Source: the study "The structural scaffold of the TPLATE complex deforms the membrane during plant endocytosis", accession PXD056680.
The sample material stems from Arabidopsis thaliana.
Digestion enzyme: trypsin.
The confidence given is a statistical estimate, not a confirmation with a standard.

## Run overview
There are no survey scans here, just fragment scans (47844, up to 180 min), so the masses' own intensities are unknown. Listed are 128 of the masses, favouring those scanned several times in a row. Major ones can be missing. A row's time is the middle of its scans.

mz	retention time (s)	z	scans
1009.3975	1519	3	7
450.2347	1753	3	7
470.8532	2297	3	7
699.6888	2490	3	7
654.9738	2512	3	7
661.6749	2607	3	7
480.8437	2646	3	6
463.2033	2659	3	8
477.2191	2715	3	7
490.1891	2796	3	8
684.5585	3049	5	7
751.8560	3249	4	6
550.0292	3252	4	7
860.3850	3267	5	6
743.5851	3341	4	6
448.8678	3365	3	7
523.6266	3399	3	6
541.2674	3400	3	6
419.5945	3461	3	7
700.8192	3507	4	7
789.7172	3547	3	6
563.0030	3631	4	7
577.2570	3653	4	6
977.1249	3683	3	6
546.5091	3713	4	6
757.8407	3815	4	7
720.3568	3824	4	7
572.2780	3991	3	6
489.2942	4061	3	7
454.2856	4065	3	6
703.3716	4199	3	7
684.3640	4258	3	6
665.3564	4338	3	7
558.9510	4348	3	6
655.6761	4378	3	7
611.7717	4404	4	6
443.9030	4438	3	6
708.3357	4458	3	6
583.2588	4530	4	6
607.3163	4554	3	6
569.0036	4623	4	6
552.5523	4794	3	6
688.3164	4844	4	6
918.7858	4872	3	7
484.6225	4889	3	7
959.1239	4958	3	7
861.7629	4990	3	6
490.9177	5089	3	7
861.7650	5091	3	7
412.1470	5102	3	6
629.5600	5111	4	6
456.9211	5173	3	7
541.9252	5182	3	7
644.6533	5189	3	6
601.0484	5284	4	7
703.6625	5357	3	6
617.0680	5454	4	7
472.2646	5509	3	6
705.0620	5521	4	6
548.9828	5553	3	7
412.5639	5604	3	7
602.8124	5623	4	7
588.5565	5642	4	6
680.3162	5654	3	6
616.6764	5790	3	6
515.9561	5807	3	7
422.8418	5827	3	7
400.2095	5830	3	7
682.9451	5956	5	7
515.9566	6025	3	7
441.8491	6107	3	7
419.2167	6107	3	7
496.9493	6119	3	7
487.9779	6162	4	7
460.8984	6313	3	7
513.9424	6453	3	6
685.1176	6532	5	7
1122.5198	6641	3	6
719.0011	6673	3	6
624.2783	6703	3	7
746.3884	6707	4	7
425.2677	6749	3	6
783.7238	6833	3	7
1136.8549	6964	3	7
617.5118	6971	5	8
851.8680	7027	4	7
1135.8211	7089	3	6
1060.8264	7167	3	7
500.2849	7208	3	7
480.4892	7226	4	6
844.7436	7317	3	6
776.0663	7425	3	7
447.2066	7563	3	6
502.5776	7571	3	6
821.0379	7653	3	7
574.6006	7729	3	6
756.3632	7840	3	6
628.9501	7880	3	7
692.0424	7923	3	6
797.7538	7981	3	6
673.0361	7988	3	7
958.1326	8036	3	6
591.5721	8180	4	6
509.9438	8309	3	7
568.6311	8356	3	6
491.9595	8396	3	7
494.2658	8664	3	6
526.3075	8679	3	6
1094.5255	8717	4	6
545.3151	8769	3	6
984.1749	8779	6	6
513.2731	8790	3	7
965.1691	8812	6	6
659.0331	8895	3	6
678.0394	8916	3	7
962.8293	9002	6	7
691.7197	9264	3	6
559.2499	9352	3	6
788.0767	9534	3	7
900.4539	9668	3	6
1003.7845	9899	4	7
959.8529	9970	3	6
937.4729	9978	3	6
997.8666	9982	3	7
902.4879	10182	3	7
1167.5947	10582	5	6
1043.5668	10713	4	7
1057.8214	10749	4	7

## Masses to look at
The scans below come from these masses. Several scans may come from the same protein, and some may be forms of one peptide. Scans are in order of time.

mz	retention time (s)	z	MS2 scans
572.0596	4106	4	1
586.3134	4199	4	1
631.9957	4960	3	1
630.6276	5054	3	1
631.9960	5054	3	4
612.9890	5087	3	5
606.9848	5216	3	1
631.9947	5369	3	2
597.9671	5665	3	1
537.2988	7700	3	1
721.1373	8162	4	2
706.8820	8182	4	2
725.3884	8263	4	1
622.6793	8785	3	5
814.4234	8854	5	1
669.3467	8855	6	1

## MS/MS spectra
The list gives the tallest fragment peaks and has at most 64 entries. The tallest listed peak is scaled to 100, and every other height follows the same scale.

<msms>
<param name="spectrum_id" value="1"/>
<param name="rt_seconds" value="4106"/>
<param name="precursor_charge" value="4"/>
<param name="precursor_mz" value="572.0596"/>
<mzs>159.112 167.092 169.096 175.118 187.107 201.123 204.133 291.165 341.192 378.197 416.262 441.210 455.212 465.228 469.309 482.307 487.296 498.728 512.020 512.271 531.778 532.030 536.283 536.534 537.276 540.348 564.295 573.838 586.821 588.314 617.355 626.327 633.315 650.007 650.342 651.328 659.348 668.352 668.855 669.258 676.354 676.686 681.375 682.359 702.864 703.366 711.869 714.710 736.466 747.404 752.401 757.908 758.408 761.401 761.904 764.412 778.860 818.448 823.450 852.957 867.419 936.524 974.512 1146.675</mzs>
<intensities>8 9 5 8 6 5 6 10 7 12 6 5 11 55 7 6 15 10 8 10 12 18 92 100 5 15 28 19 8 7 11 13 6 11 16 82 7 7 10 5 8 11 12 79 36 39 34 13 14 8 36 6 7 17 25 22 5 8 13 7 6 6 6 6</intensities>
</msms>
Assignments: y(7) 651.328 | y(5) 465.228 | b(13)-H2O^2 M+1 703.366 | b(14)-H2O^2 752.401 | b(13)-H2O^2 702.864 | b(13)^2 711.869 | y(6) 564.295 | b(14)^2 M+1 761.904 | y(8) 764.412 | b(14)^2 761.401 | b(5) 540.348 | b(7) 736.466 | y(4) 378.197 | b(12)^2 M+1 668.855 | y(3) 291.165 | b(11)^2 586.821 | b(12)^2 668.352 | b(12)-H2O^2 659.348 | b(4) 469.309 | y(7)-H2O 633.315 | y(2) 204.133 | y(2)-NH3 187.107 | int(AP) 169.096 | int(LS) 201.123
Proposed peptide: KQIVAPVPHDSYSVLSVSSSGK (0.99)
Source protein: Transducin/WD40 repeat-like superfamily protein (TWD40-2, F4KIH8)

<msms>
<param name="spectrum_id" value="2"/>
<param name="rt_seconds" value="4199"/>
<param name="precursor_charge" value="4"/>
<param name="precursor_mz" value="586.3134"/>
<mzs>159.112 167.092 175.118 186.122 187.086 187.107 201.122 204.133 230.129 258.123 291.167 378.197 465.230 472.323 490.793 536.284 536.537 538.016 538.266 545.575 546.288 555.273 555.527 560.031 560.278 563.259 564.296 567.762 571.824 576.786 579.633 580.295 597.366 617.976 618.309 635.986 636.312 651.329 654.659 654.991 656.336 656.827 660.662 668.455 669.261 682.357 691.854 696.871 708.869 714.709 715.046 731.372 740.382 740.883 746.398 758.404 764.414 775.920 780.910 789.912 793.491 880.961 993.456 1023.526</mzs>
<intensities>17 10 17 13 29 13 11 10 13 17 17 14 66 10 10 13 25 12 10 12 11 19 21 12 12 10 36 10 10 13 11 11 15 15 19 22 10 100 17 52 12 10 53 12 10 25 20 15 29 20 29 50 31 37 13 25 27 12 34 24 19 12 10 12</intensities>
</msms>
Relative to scan 1, the neutral mass is about 57.02 Da heavier. Shared peaks include scan 1's y(2), y(3), y(4), y(5), y(6), y(7) and y(8). Moved by the same mass, divided by the ion's charge: scan 1's b(5) to 597.366, b(7) to 793.491, b(12)^2 to 696.871, b(13)^2 to 740.382, b(14)^2 to 789.912.
Assignments: y(7) 651.329 | y(5) 465.230 | b(13)-H2O^2 731.372 | b(13)^2 M+1 740.883 | y(6) 564.296 | b(14)-H2O^2 780.910 | b(13)^2 740.382 | y(8) 764.414 | b(14)^2 789.912 | b(7) 793.491 | y(3) 291.167 | b(12)^2 696.871 | b(5) 597.366 | y(4) 378.197 | b(1) 186.122 | y(8)-H2O 746.398 | y(2)-NH3 187.107 | b(16)-H2O^2 880.961 | int(LS) 201.122 | y(6)-H2O 546.288 | y(2) 204.133 | b(10)^2 571.824
Proposed peptide: [Carbamidomethyl]-KQIVAPVPHDSYSVLSVSSSGK (0.75); alternatively K[Carbamidomethyl]QIVAPVPHDSYSVLSVSSSGK (0.15)
Source protein: Transducin/WD40 repeat-like superfamily protein (TWD40-2, F4KIH8)

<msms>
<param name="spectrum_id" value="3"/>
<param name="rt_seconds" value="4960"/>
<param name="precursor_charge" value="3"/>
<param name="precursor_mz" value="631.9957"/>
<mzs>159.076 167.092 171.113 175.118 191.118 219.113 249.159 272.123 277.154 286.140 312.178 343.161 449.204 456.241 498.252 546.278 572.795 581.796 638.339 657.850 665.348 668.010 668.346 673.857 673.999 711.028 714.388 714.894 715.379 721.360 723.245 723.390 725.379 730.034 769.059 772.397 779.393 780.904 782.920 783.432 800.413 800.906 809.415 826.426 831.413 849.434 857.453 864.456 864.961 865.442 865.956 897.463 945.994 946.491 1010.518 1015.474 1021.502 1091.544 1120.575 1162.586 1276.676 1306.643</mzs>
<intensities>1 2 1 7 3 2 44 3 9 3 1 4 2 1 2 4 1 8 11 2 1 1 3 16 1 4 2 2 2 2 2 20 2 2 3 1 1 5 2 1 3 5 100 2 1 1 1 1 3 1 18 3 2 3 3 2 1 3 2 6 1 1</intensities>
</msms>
Assignments: y(15)^2 809.415 | a(2) 249.159 | y(13)^2 723.390 | y(16)^2 865.956 | y(12)^2 673.857 | y(11)^2 638.339 | b(2) 277.154 | y(10)^2 581.796 | y(1) 175.118 | y(10) 1162.586 | y(14)^2 780.904 | y(15)-NH3^2 800.906 | y(9)^2 546.278 | int(GDVA) 343.161 | y(9) 1091.544 | int(GDV) 272.123 | y(8) 897.463 | int(LGD) 286.140 | y(15)-H2O^2 800.413 | y(7) 826.426 | y(3) 498.252 | y(6) 725.379 | b(7)-H2O 714.388 | b(4) 449.204 | y(2) 312.178 | int(LG) 171.113 | y(10)-H2O^2 572.795 | y(14)-NH3^2 772.397 | y(12)-NH3^2 665.348 | int(TG) 159.076
Proposed peptide: YLGDVAIAH[Carbamidomethyl]ATGAVWHR (0.90)
Source protein: Transducin/WD40 repeat-like superfamily protein (TWD40-2, F4KIH8)

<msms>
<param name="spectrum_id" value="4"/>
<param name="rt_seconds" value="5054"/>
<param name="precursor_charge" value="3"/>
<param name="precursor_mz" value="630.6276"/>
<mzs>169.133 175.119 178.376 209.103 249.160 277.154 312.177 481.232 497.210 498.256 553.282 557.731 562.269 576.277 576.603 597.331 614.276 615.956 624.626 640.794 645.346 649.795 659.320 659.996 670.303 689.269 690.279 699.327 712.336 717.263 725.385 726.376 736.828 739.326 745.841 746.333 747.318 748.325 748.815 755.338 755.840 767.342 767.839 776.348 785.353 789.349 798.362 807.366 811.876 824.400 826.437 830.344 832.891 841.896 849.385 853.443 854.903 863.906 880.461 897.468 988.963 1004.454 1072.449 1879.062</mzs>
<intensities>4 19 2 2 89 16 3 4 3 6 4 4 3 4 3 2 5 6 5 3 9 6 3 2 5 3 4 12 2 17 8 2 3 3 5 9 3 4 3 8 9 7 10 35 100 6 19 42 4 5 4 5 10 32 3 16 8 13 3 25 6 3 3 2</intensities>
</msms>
Relative to scan 3, this peptide measures about 4.10 Da lighter. The peaks in common include that scan's b(2), y(1), y(2), y(3), y(6), y(7) and y(8). Shifted by that mass, divided by the ion's charge: that scan's y(15)^2 to 807.366, y(16)^2 to 863.906.
Assignments: a(2) 249.160 | y(15)^2 807.366 | y(8) 897.468 | y(15)-H2O^2 798.362 | y(1) 175.119 | b(2) 277.154 | y(16)^2 863.906 | y(12)^2 645.346 | y(16)-H2O^2 854.903 | y(6) 725.385 | y(3) 498.256 | p-H2O^3 624.626 | y(7) 826.437 | y(10)^2 553.282 | y(3)-NH3 481.232 | b(16)-H2O^2 849.385 | y(2) 312.177 | b(9)^2 497.210 | y(4) 597.331 | int(AH) 209.103
Proposed peptide: YLGDVAIAHATGAVWHR with an iron(III) ion in place of three protons (+52.911 Da) (unlocalised) (0.90)
Source protein: Transducin/WD40 repeat-like superfamily protein (TWD40-2, F4KIH8)

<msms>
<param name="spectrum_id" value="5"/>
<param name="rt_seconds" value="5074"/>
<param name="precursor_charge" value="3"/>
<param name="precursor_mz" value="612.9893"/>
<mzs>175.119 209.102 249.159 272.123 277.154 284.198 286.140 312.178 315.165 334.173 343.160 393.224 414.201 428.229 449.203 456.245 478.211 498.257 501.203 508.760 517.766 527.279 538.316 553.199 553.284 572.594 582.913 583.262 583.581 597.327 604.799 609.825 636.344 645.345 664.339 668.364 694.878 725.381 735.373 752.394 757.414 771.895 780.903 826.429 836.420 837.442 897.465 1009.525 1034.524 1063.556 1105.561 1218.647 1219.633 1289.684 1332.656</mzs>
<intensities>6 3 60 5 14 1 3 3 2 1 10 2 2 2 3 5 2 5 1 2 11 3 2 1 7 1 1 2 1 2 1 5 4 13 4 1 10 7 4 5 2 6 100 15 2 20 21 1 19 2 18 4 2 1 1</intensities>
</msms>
Against scan 3, this peptide measures about 57.02 Da lighter. Recurring here: that scan's b(2), b(4), y(1), y(2), y(3), y(6), y(7) and y(8). Shifted by that mass, divided by the ion's charge: scan 3's y(9) to 1034.524, y(9)^2 to 517.766, y(10) to 1105.561, y(10)^2 to 553.284, y(11)^2 to 609.825.
Assignments: y(15)^2 780.903 | a(2) 249.159 | y(8) 897.465 | y(16)^2 837.442 | y(9) 1034.524 | y(10) 1105.561 | y(7) 826.429 | b(2) 277.154 | y(12)^2 645.345 | y(9)^2 517.766 | y(13)^2 694.878 | int(GDVA) 343.160 | y(6) 725.381 | y(10)^2 553.284 | y(1) 175.119 | y(15)-H2O^2 771.895 | int(GDV) 272.123 | y(11)^2 609.825 | y(14)^2 752.394 | y(3) 498.257 | y(11) 1218.647 | y(12)-H2O^2 636.344 | y(2) 312.178 | int(LGD) 286.140 | int(AH) 209.102 | b(4) 449.203 | y(4) 597.327 | y(9)-H2O^2 508.760 | int(AIAH) 393.224 | b(3) 334.173 | y(5) 668.364 | y(12) 1289.684 | int(VAI) 284.198
Proposed peptide: YLGDVAIAHATGAVWHR (0.99)
Source protein: Transducin/WD40 repeat-like superfamily protein (TWD40-2, F4KIH8)

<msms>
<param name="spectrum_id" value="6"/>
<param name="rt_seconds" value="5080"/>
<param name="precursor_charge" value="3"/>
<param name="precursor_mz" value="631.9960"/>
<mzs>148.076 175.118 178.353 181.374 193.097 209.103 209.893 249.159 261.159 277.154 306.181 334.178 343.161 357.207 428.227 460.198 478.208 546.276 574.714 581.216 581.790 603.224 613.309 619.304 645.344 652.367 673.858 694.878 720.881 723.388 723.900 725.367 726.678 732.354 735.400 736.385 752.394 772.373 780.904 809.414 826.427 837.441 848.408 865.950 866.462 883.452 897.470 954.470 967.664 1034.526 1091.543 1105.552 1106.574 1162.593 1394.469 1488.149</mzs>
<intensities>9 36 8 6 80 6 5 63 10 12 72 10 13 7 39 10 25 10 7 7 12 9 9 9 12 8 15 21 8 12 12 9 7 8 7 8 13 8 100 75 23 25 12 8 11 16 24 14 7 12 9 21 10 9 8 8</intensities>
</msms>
Same precursor as scan 3, but 2 min later. Recurring here: scan 3's y(9)^2, y(10), y(10)^2, y(12)^2, y(13)^2, y(14)^2, y(15)^2 and y(16)^2.
Assignments: y(14)^2 780.904 | y(15)^2 809.414 | a(3) 306.181 | a(2) 249.159 | y(1) 175.118 | y(8) 897.470 | y(7) 826.427 | y(12)^2 673.858 | int(GDVA) 343.161 | b(2) 277.154 | y(10)^2 581.790 | y(13)^2 723.388 | b(3) 334.178 | y(9)^2 546.276 | y(9) 1091.543 | b(6) 619.304 | y(10) 1162.593 | y(16)^2 865.950
Proposed peptide: YLGDVAIAH[Carbamidomethyl]ATGAVWHR (0.65); alternatively YLGDVAIAHATGAVWH[Carbamidomethyl]R (0.20)
Source protein: Transducin/WD40 repeat-like superfamily protein (TWD40-2, F4KIH8)

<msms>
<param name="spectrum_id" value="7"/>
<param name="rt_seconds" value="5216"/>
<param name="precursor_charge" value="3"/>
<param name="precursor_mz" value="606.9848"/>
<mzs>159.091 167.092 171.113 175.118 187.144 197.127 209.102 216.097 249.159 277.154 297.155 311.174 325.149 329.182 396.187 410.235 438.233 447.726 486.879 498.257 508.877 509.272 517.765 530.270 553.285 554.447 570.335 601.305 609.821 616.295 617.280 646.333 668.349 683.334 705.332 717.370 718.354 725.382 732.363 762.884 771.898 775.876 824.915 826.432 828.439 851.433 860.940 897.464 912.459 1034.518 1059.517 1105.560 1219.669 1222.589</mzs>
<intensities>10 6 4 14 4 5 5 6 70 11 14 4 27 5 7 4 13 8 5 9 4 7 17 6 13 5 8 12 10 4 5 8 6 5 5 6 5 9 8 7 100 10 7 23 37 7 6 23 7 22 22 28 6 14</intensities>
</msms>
Relative to scan 5, the neutral mass is about 18.01 Da lighter. The peaks in common include scan 5's y(6), y(7), y(8), y(9), y(9)^2, y(10), y(10)^2 and y(11)^2. Shifted by that mass, divided by the ion's charge: that scan's y(15)^2 to 771.898, y(16)^2 to 828.439.
Assignments: y(15)^2 771.898 | a(2) 249.159 | y(16)^2 828.439 | y(10) 1105.560 | int(GD[Dehydrated]VA) 325.149 | y(7) 826.432 | y(8) 897.464 | y(9) 1034.518 | y(9)^2 517.765 | y(1) 175.118 | y(10)^2 553.285 | b(2) 277.154 | y(11)^2 609.821 | immonium W 159.091 | y(3) 498.257 | y(6) 725.382 | y(15)-H2O^2 762.884 | int(TGAV) 329.182 | int(AH) 209.102 | int(LG) 171.113
Proposed peptide: YLGD[Dehydrated]VAIAHATGAVWHR (0.85)
Source protein: Transducin/WD40 repeat-like superfamily protein (TWD40-2, F4KIH8)

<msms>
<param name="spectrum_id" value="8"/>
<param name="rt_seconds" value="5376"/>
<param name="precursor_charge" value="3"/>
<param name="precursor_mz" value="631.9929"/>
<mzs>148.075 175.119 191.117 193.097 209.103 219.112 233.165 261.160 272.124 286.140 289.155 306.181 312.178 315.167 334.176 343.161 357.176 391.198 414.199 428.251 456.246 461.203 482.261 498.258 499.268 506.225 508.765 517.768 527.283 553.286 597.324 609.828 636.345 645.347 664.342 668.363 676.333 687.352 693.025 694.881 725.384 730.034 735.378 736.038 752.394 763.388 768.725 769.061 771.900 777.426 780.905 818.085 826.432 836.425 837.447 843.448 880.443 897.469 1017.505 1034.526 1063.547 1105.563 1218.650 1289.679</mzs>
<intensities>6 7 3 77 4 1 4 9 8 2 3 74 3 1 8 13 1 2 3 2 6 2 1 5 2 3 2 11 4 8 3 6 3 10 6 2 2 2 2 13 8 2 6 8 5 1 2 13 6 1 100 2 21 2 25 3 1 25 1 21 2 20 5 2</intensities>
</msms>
The same precursor as scan 3, but 7 min later. A modification may sit on another residue here, which would move the fragments between the two sites. Recurring here: scan 3's y(1), y(2), y(3), y(6), y(7) and y(8).
Assignments: y(15)^2 780.905 | a(1) 193.097 | a(2) 306.181 | y(8) 897.469 | y(16)^2 837.447 | y(9) 1034.526 | y(7) 826.432 | y(10) 1105.563 | int(GDVA) 343.161 | y(13)^2 694.881 | y(9)^2 517.768 | y(12)^2 645.347 | y(10)^2 553.286 | b(2) 334.176 | y(6) 725.384 | int(GDV) 272.124 | y(1) 175.119 | y(15)-H2O^2 771.900 | y(11)^2 609.828 | y(14)^2 752.394 | y(3) 498.258 | y(11) 1218.650 | int(AH) 209.103 | y(12)-H2O^2 636.345 | b(4) 506.225 | y(2) 312.178 | y(4) 597.324 | int(LGD) 286.140 | y(12) 1289.679 | y(9)-H2O^2 508.765 | y(5) 668.363 | b(6) 676.333 | b(3) 391.198 | y(8)-NH3 880.443 | y(9)-NH3 1017.505
Proposed peptide: [Carbamidomethyl]-YLGDVAIAHATGAVWHR (0.80)
Source protein: Transducin/WD40 repeat-like superfamily protein (TWD40-2, F4KIH8), if the peptide is right

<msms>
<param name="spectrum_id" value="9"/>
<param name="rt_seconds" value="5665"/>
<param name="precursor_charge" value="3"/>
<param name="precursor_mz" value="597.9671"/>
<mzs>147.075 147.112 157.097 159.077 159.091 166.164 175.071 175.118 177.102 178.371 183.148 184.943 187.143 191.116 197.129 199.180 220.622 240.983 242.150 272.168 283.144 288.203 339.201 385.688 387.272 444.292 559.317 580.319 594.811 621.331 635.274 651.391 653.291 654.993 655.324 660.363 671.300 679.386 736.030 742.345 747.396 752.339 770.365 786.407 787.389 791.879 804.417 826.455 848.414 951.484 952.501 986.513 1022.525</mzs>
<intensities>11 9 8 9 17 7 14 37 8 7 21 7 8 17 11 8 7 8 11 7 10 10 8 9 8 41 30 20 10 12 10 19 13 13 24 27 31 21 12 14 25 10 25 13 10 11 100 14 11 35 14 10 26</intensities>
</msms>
Assignments: y(8) 804.417 | y(4) 444.292 | y(1) 175.118 | y(9) 951.484 | b(8) 671.300 | y(5) 559.317 | y(6) 660.363 | y(10) 1022.525 | b(9) 770.365 | y(7) 747.396 | b(2) 175.071 | b(8)-H2O 653.291 | y(8)-H2O 786.407 | a(2) 147.075 | y(8)-NH3 787.389 | y(2) 288.203 | y(3) 387.272 | int(GV) 157.097
Proposed peptide: SSGGDGPLVAFGSTDGVIR (0.99)
Source protein: Transducin/WD40 repeat-like superfamily protein (TWD40-2, F4KIH8)

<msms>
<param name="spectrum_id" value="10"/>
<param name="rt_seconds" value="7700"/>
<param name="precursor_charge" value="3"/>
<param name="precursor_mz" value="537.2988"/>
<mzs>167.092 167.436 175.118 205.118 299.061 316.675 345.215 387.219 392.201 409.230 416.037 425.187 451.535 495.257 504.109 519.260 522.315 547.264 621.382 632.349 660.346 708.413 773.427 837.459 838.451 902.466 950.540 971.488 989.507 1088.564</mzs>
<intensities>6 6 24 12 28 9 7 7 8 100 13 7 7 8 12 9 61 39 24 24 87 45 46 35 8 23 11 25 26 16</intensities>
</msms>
Assignments: y(3) 409.230 | b(5) 660.346 | y(4) 522.315 | b(6) 773.427 | y(6) 708.413 | b(4) 547.264 | y(7) 837.459 | b(8) 989.507 | b(8)-H2O 971.488 | y(1) 175.118 | y(5) 621.382 | a(5) 632.349 | b(7) 902.466 | b(9) 1088.564 | y(3)^2 205.118 | y(8) 950.540 | b(8)^2 495.257 | y(3)-NH3 392.201 | b(6)^2 387.219
Proposed peptide: [Carbamidomethyl]-DRFAILESVLPHR (0.65)
Source protein: Transducin/WD40 repeat-like superfamily protein (TWD40-2, F4KIH8), if the peptide is right

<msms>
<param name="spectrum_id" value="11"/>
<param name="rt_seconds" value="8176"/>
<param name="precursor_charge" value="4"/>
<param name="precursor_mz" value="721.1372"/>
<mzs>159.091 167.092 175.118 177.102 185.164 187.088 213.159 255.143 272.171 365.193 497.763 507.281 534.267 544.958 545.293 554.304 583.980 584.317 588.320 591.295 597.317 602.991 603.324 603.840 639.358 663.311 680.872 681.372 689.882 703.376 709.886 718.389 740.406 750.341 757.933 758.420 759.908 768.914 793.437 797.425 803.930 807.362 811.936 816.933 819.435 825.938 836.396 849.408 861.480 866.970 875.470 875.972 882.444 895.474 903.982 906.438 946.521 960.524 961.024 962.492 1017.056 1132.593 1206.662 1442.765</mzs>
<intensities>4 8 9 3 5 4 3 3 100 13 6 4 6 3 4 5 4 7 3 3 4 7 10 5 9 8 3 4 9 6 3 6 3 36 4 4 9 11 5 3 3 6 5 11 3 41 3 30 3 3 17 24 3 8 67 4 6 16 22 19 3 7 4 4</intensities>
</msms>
Assignments: y(2) 272.171 | b(18)^2 903.982 | b(16)^2 825.938 | y(6) 750.341 | y(7) 849.408 | b(17)^2 M+1 875.972 | b(19)^2 M+1 961.024 | y(8) 962.492 | b(17)^2 875.470 | b(19)^2 960.524 | b(16)-H2O^2 816.933 | b(15)^2 768.914 | b(18)^3 M+1 603.324 | y(1) 175.118 | b(13)^2 689.882 | b(15)-H2O^2 759.908 | b(12)^2 639.358 | b(18)-NH3^2 895.474 | y(5) 663.311 | b(18)^3 602.991 | b(17)^3 M+1 584.317 | y(10) 1132.593 | y(4) 534.267 | b(14)^2 718.389 | int(LV-CO) 185.164 | b(10)^2 554.304 | b(11)^2 603.840 | b(10)-H2O^2 545.293 | b(11) 1206.662 | b(17)^3 583.980 | b(13)-NH3^2 681.372 | y(2)-NH3 255.143 | int(LV) 213.159 | b(20)^2 1017.056 | b(13)-H2O^2 680.872 | b(22)^3 740.406
Proposed peptide: MVAHPLQ[Ammonia-loss]PHLVATGTNVGIIVSEFDPR (0.65)
Source protein: Transducin/WD40 repeat-like superfamily protein (TWD40-2, F4KIH8), if the peptide is right

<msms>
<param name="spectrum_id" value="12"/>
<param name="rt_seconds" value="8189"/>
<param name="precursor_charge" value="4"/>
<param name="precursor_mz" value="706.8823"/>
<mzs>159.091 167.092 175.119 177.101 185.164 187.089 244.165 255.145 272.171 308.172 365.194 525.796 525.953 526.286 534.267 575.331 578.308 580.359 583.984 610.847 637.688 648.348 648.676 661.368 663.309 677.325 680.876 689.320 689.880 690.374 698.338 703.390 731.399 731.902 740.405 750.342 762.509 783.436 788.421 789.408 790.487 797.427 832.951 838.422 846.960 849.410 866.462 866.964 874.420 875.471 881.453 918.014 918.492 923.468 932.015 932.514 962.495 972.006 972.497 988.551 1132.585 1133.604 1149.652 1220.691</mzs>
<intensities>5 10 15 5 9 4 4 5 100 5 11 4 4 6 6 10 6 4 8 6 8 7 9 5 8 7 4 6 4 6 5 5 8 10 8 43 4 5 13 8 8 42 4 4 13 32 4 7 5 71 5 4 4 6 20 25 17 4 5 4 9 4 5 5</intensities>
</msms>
Assignments: y(2) 272.171 | b(17)^2 875.471 | y(6) 750.342 | b(15)^2 797.427 | y(7) 849.410 | b(18)^2 M+1 932.514 | b(18)^2 932.015 | y(8) 962.495 | y(1) 175.119 | b(16)^2 846.960 | y(22)^3 788.421 | b(3) 365.194 | b(5) 575.331 | b(14)-NH3^2 731.902 | y(10) 1132.585 | b(17)^3 583.984 | y(5) 663.309 | b(14)^2 740.405 | b(14)-H2O^2 731.399 | b(17)-NH3^2 866.964 | b(11)^2 610.847 | y(4) 534.267 | b(11) 1220.691 | b(10) 1149.652 | b(12)^2 661.368 | b(6) 703.390 | y(2)-NH3 255.145 | b(13)-H2O^2 680.876 | b(17)-H2O^2 866.462 | b(9)^2 525.796 | b(19)^2 988.551 | b(13)^2 689.880
Proposed peptide: VAH[Carbamidomethyl]PLQPHLVATGTNVGIIVSEFDPR (0.60)
Source protein: Transducin/WD40 repeat-like superfamily protein (TWD40-2, F4KIH8), if the peptide is right

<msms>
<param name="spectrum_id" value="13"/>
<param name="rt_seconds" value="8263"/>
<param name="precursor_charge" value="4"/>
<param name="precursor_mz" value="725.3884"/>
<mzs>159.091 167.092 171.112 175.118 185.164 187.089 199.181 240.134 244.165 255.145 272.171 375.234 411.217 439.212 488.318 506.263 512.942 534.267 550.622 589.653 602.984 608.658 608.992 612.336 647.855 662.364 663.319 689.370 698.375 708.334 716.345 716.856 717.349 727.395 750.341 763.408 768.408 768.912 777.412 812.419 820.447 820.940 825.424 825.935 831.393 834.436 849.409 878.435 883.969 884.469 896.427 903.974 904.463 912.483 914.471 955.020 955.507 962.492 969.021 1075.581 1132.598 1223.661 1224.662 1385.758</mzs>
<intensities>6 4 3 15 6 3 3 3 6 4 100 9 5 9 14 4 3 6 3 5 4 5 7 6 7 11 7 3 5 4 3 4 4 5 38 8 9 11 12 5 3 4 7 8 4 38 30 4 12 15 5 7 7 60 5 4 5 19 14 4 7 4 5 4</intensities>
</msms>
Assignments: y(2) 272.171 | b(18)^2 912.483 | b(16)^2 834.436 | y(6) 750.341 | y(7) 849.409 | y(8) 962.492 | y(1) 175.118 | b(17)^2 M+1 884.469 | b(19)^2 969.021 | b(17)^2 883.969 | b(7) 777.412 | b(15)-NH3^2 768.912 | b(15)-H2O^2 768.408 | b(4) 439.212 | b(16)-NH3^2 825.935 | b(18)-NH3^2 903.974 | b(16)-H2O^2 825.424 | y(10) 1132.598 | b(18)^3 M+1 608.992 | b(12)^2 647.855 | b(11)^2 612.336 | y(4) 534.267 | a(4) 411.217 | b(13)^2 698.375 | b(11) M+1 1224.662 | b(17)^3 589.653 | b(18)^3 608.658 | b(9)^2 506.263 | y(2)-NH3 255.145 | y(7)-H2O 831.393 | y(9) 1075.581 | b(11) 1223.661 | int(VA) 171.112 | b(13)-H2O^2 689.370
Proposed peptide: MVAHPLQPHLVATGTNVGIIVSEFDPR (0.99)
Source protein: Transducin/WD40 repeat-like superfamily protein (TWD40-2, F4KIH8)

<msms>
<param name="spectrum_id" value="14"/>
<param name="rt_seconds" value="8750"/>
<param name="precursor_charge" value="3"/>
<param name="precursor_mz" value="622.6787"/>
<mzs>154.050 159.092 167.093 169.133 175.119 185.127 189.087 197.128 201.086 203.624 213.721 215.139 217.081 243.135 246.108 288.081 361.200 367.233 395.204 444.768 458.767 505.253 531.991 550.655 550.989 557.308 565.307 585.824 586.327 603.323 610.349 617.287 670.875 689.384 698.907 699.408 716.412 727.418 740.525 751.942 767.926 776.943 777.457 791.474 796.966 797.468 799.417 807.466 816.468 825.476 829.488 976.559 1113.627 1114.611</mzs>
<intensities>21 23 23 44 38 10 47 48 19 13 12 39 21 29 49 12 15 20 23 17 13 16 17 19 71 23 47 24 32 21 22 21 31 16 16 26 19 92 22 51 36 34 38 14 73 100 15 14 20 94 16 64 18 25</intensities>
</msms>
Assignments: no assignments
Proposed peptide: unidentified

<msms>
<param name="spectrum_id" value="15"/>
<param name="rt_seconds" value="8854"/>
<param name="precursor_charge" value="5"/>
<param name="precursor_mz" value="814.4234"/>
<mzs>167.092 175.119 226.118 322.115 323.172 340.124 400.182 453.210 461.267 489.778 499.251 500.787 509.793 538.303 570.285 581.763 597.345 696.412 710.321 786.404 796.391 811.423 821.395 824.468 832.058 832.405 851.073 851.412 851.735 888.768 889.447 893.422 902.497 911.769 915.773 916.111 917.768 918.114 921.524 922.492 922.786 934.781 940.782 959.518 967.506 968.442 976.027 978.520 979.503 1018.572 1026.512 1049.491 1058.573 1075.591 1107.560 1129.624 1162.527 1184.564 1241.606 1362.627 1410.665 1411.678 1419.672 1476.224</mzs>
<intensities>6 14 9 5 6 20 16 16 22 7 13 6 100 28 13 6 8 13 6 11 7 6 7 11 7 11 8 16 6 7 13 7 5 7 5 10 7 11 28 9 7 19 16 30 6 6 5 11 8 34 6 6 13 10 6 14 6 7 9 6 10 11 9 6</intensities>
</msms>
Assignments: y(9)^2 509.793 | y(9) 1018.572 | y(8) 921.524 | y(8)^2 461.267 | b(3) 340.124 | b(21)^3 M+1 851.412 | b(4) 453.210 | y(1) 175.119 | y(6) 696.412 | y(7) 824.468 | b(24)-H2O^2 1410.665 | int(PQ) 226.118 | b(24)^2 1419.672 | y(5) 597.345 | b(21)^3 851.073 | b(22)^3 888.768 | b(23)^3 917.768 | b(7)-H2O 821.395 | b(9) 1162.527 | b(8) 968.442 | b(9)^2 581.763 | b(17)^2 1026.512 | int(PPQ) 323.172 | b(25)^2 1476.224 | y(9)-H2O^2 500.787 | b(3)-H2O 322.115
Proposed peptide: DSHIWSIEH[Carbamidomethyl]PTYSALTRPLC[Carbamidomethyl]ELSSLVPPQVLATHR (0.40)
Source protein: Transducin/WD40 repeat-like superfamily protein (TWD40-2, F4KIH8), if the peptide is right

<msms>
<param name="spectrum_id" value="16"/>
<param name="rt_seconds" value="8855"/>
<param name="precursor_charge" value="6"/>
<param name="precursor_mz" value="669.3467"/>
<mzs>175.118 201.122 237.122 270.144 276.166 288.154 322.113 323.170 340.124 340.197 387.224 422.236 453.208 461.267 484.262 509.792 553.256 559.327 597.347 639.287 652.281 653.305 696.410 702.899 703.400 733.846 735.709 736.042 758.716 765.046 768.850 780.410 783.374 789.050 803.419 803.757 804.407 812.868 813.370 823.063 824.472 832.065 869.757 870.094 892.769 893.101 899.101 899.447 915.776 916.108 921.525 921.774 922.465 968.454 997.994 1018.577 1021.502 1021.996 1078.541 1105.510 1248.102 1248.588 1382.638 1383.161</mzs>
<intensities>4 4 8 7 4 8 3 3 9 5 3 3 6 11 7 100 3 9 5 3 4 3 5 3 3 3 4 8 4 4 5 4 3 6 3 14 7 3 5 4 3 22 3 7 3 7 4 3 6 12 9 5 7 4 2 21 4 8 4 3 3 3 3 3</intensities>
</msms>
Assignments: y(9)^2 509.792 | b(21)^3 832.065 | y(9) 1018.577 | y(8)^2 461.267 | b(3) 340.124 | y(8) 921.525 | y(10)^2 559.327 | b(19)^3 M+1 736.042 | int(LSS) 288.154 | int(LSS-H2O) 270.144 | y(4) 484.262 | b(22)^3 M+1 870.094 | b(4) 453.208 | b(20)^3 789.050 | y(6) 696.410 | y(5) 597.347 | b(14)^2 M+1 813.370 | y(9)^3 340.197 | b(8) 968.454 | b(19)^3 735.709 | int(SI) 201.122 | y(1) 175.118 | y(13)^2 M+1 703.400 | b(9)^2 553.256 | b(9) 1105.510 | int(PPQ) 323.170 | y(13)^2 702.899 | int(VPPQ) 422.236 | b(22)^3 869.757 | b(14)^2 812.868 | b(5) 639.287 | b(3)-H2O 322.113 | int(SSLV) 387.224 | y(7) 824.472 | b(17)^2 997.994
Proposed peptide: DSHIWSIEHPTYSALTRPLC[Carbamidomethyl]ELSSLVPPQVLATHR (0.99)
Source protein: Transducin/WD40 repeat-like superfamily protein (TWD40-2, F4KIH8)

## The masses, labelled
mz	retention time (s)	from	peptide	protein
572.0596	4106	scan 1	KQIVAPVPHDSYSVLSVSSSGK	TWD40-2
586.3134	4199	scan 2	[Carbamidomethyl]-KQIVAPVPHDSYSVLSVSSSGK (site uncertain)	TWD40-2
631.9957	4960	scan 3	YLGDVAIAH[Carbamidomethyl]ATGAVWHR	TWD40-2
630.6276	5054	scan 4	YLGDVAIAHATGAVWHR and an iron(III) ion in place of three protons (+52.911 Da), position not fixed by the fragments	TWD40-2
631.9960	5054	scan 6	YLGDVAIAH[Carbamidomethyl]ATGAVWHR (site uncertain)	TWD40-2
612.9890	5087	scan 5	YLGDVAIAHATGAVWHR	TWD40-2
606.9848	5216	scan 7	YLGD[Dehydrated]VAIAHATGAVWHR	TWD40-2
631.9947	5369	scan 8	[Carbamidomethyl]-YLGDVAIAHATGAVWHR (uncertain)	TWD40-2, if the peptide is right
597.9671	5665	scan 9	SSGGDGPLVAFGSTDGVIR	TWD40-2
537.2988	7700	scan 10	[Carbamidomethyl]-DRFAILESVLPHR (uncertain)	TWD40-2, if the peptide is right
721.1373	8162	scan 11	MVAHPLQ[Ammonia-loss]PHLVATGTNVGIIVSEFDPR (uncertain)	TWD40-2, if the peptide is right
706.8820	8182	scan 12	VAH[Carbamidomethyl]PLQPHLVATGTNVGIIVSEFDPR (uncertain)	TWD40-2, if the peptide is right
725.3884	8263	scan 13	MVAHPLQPHLVATGTNVGIIVSEFDPR	TWD40-2
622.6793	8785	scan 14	not assigned	-
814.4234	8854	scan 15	DSHIWSIEH[Carbamidomethyl]PTYSALTRPLC[Carbamidomethyl]ELSSLVPPQVLATHR (only a guess)	TWD40-2, if the peptide is right
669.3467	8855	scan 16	DSHIWSIEHPTYSALTRPLC[Carbamidomethyl]ELSSLVPPQVLATHR	TWD40-2

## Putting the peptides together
- Scans 1, 2, 3, 4, 5, 6, 7, 9, 13 and 16: 5 peptides of Transducin/WD40 repeat-like superfamily protein (TWD40-2, F4KIH8). These scans cover residues 176-194, 334-368, 375-401, 470-491 and 716-732 of its 1377 residues. Scans 8, 10, 11, 12 and 15 may belong here too.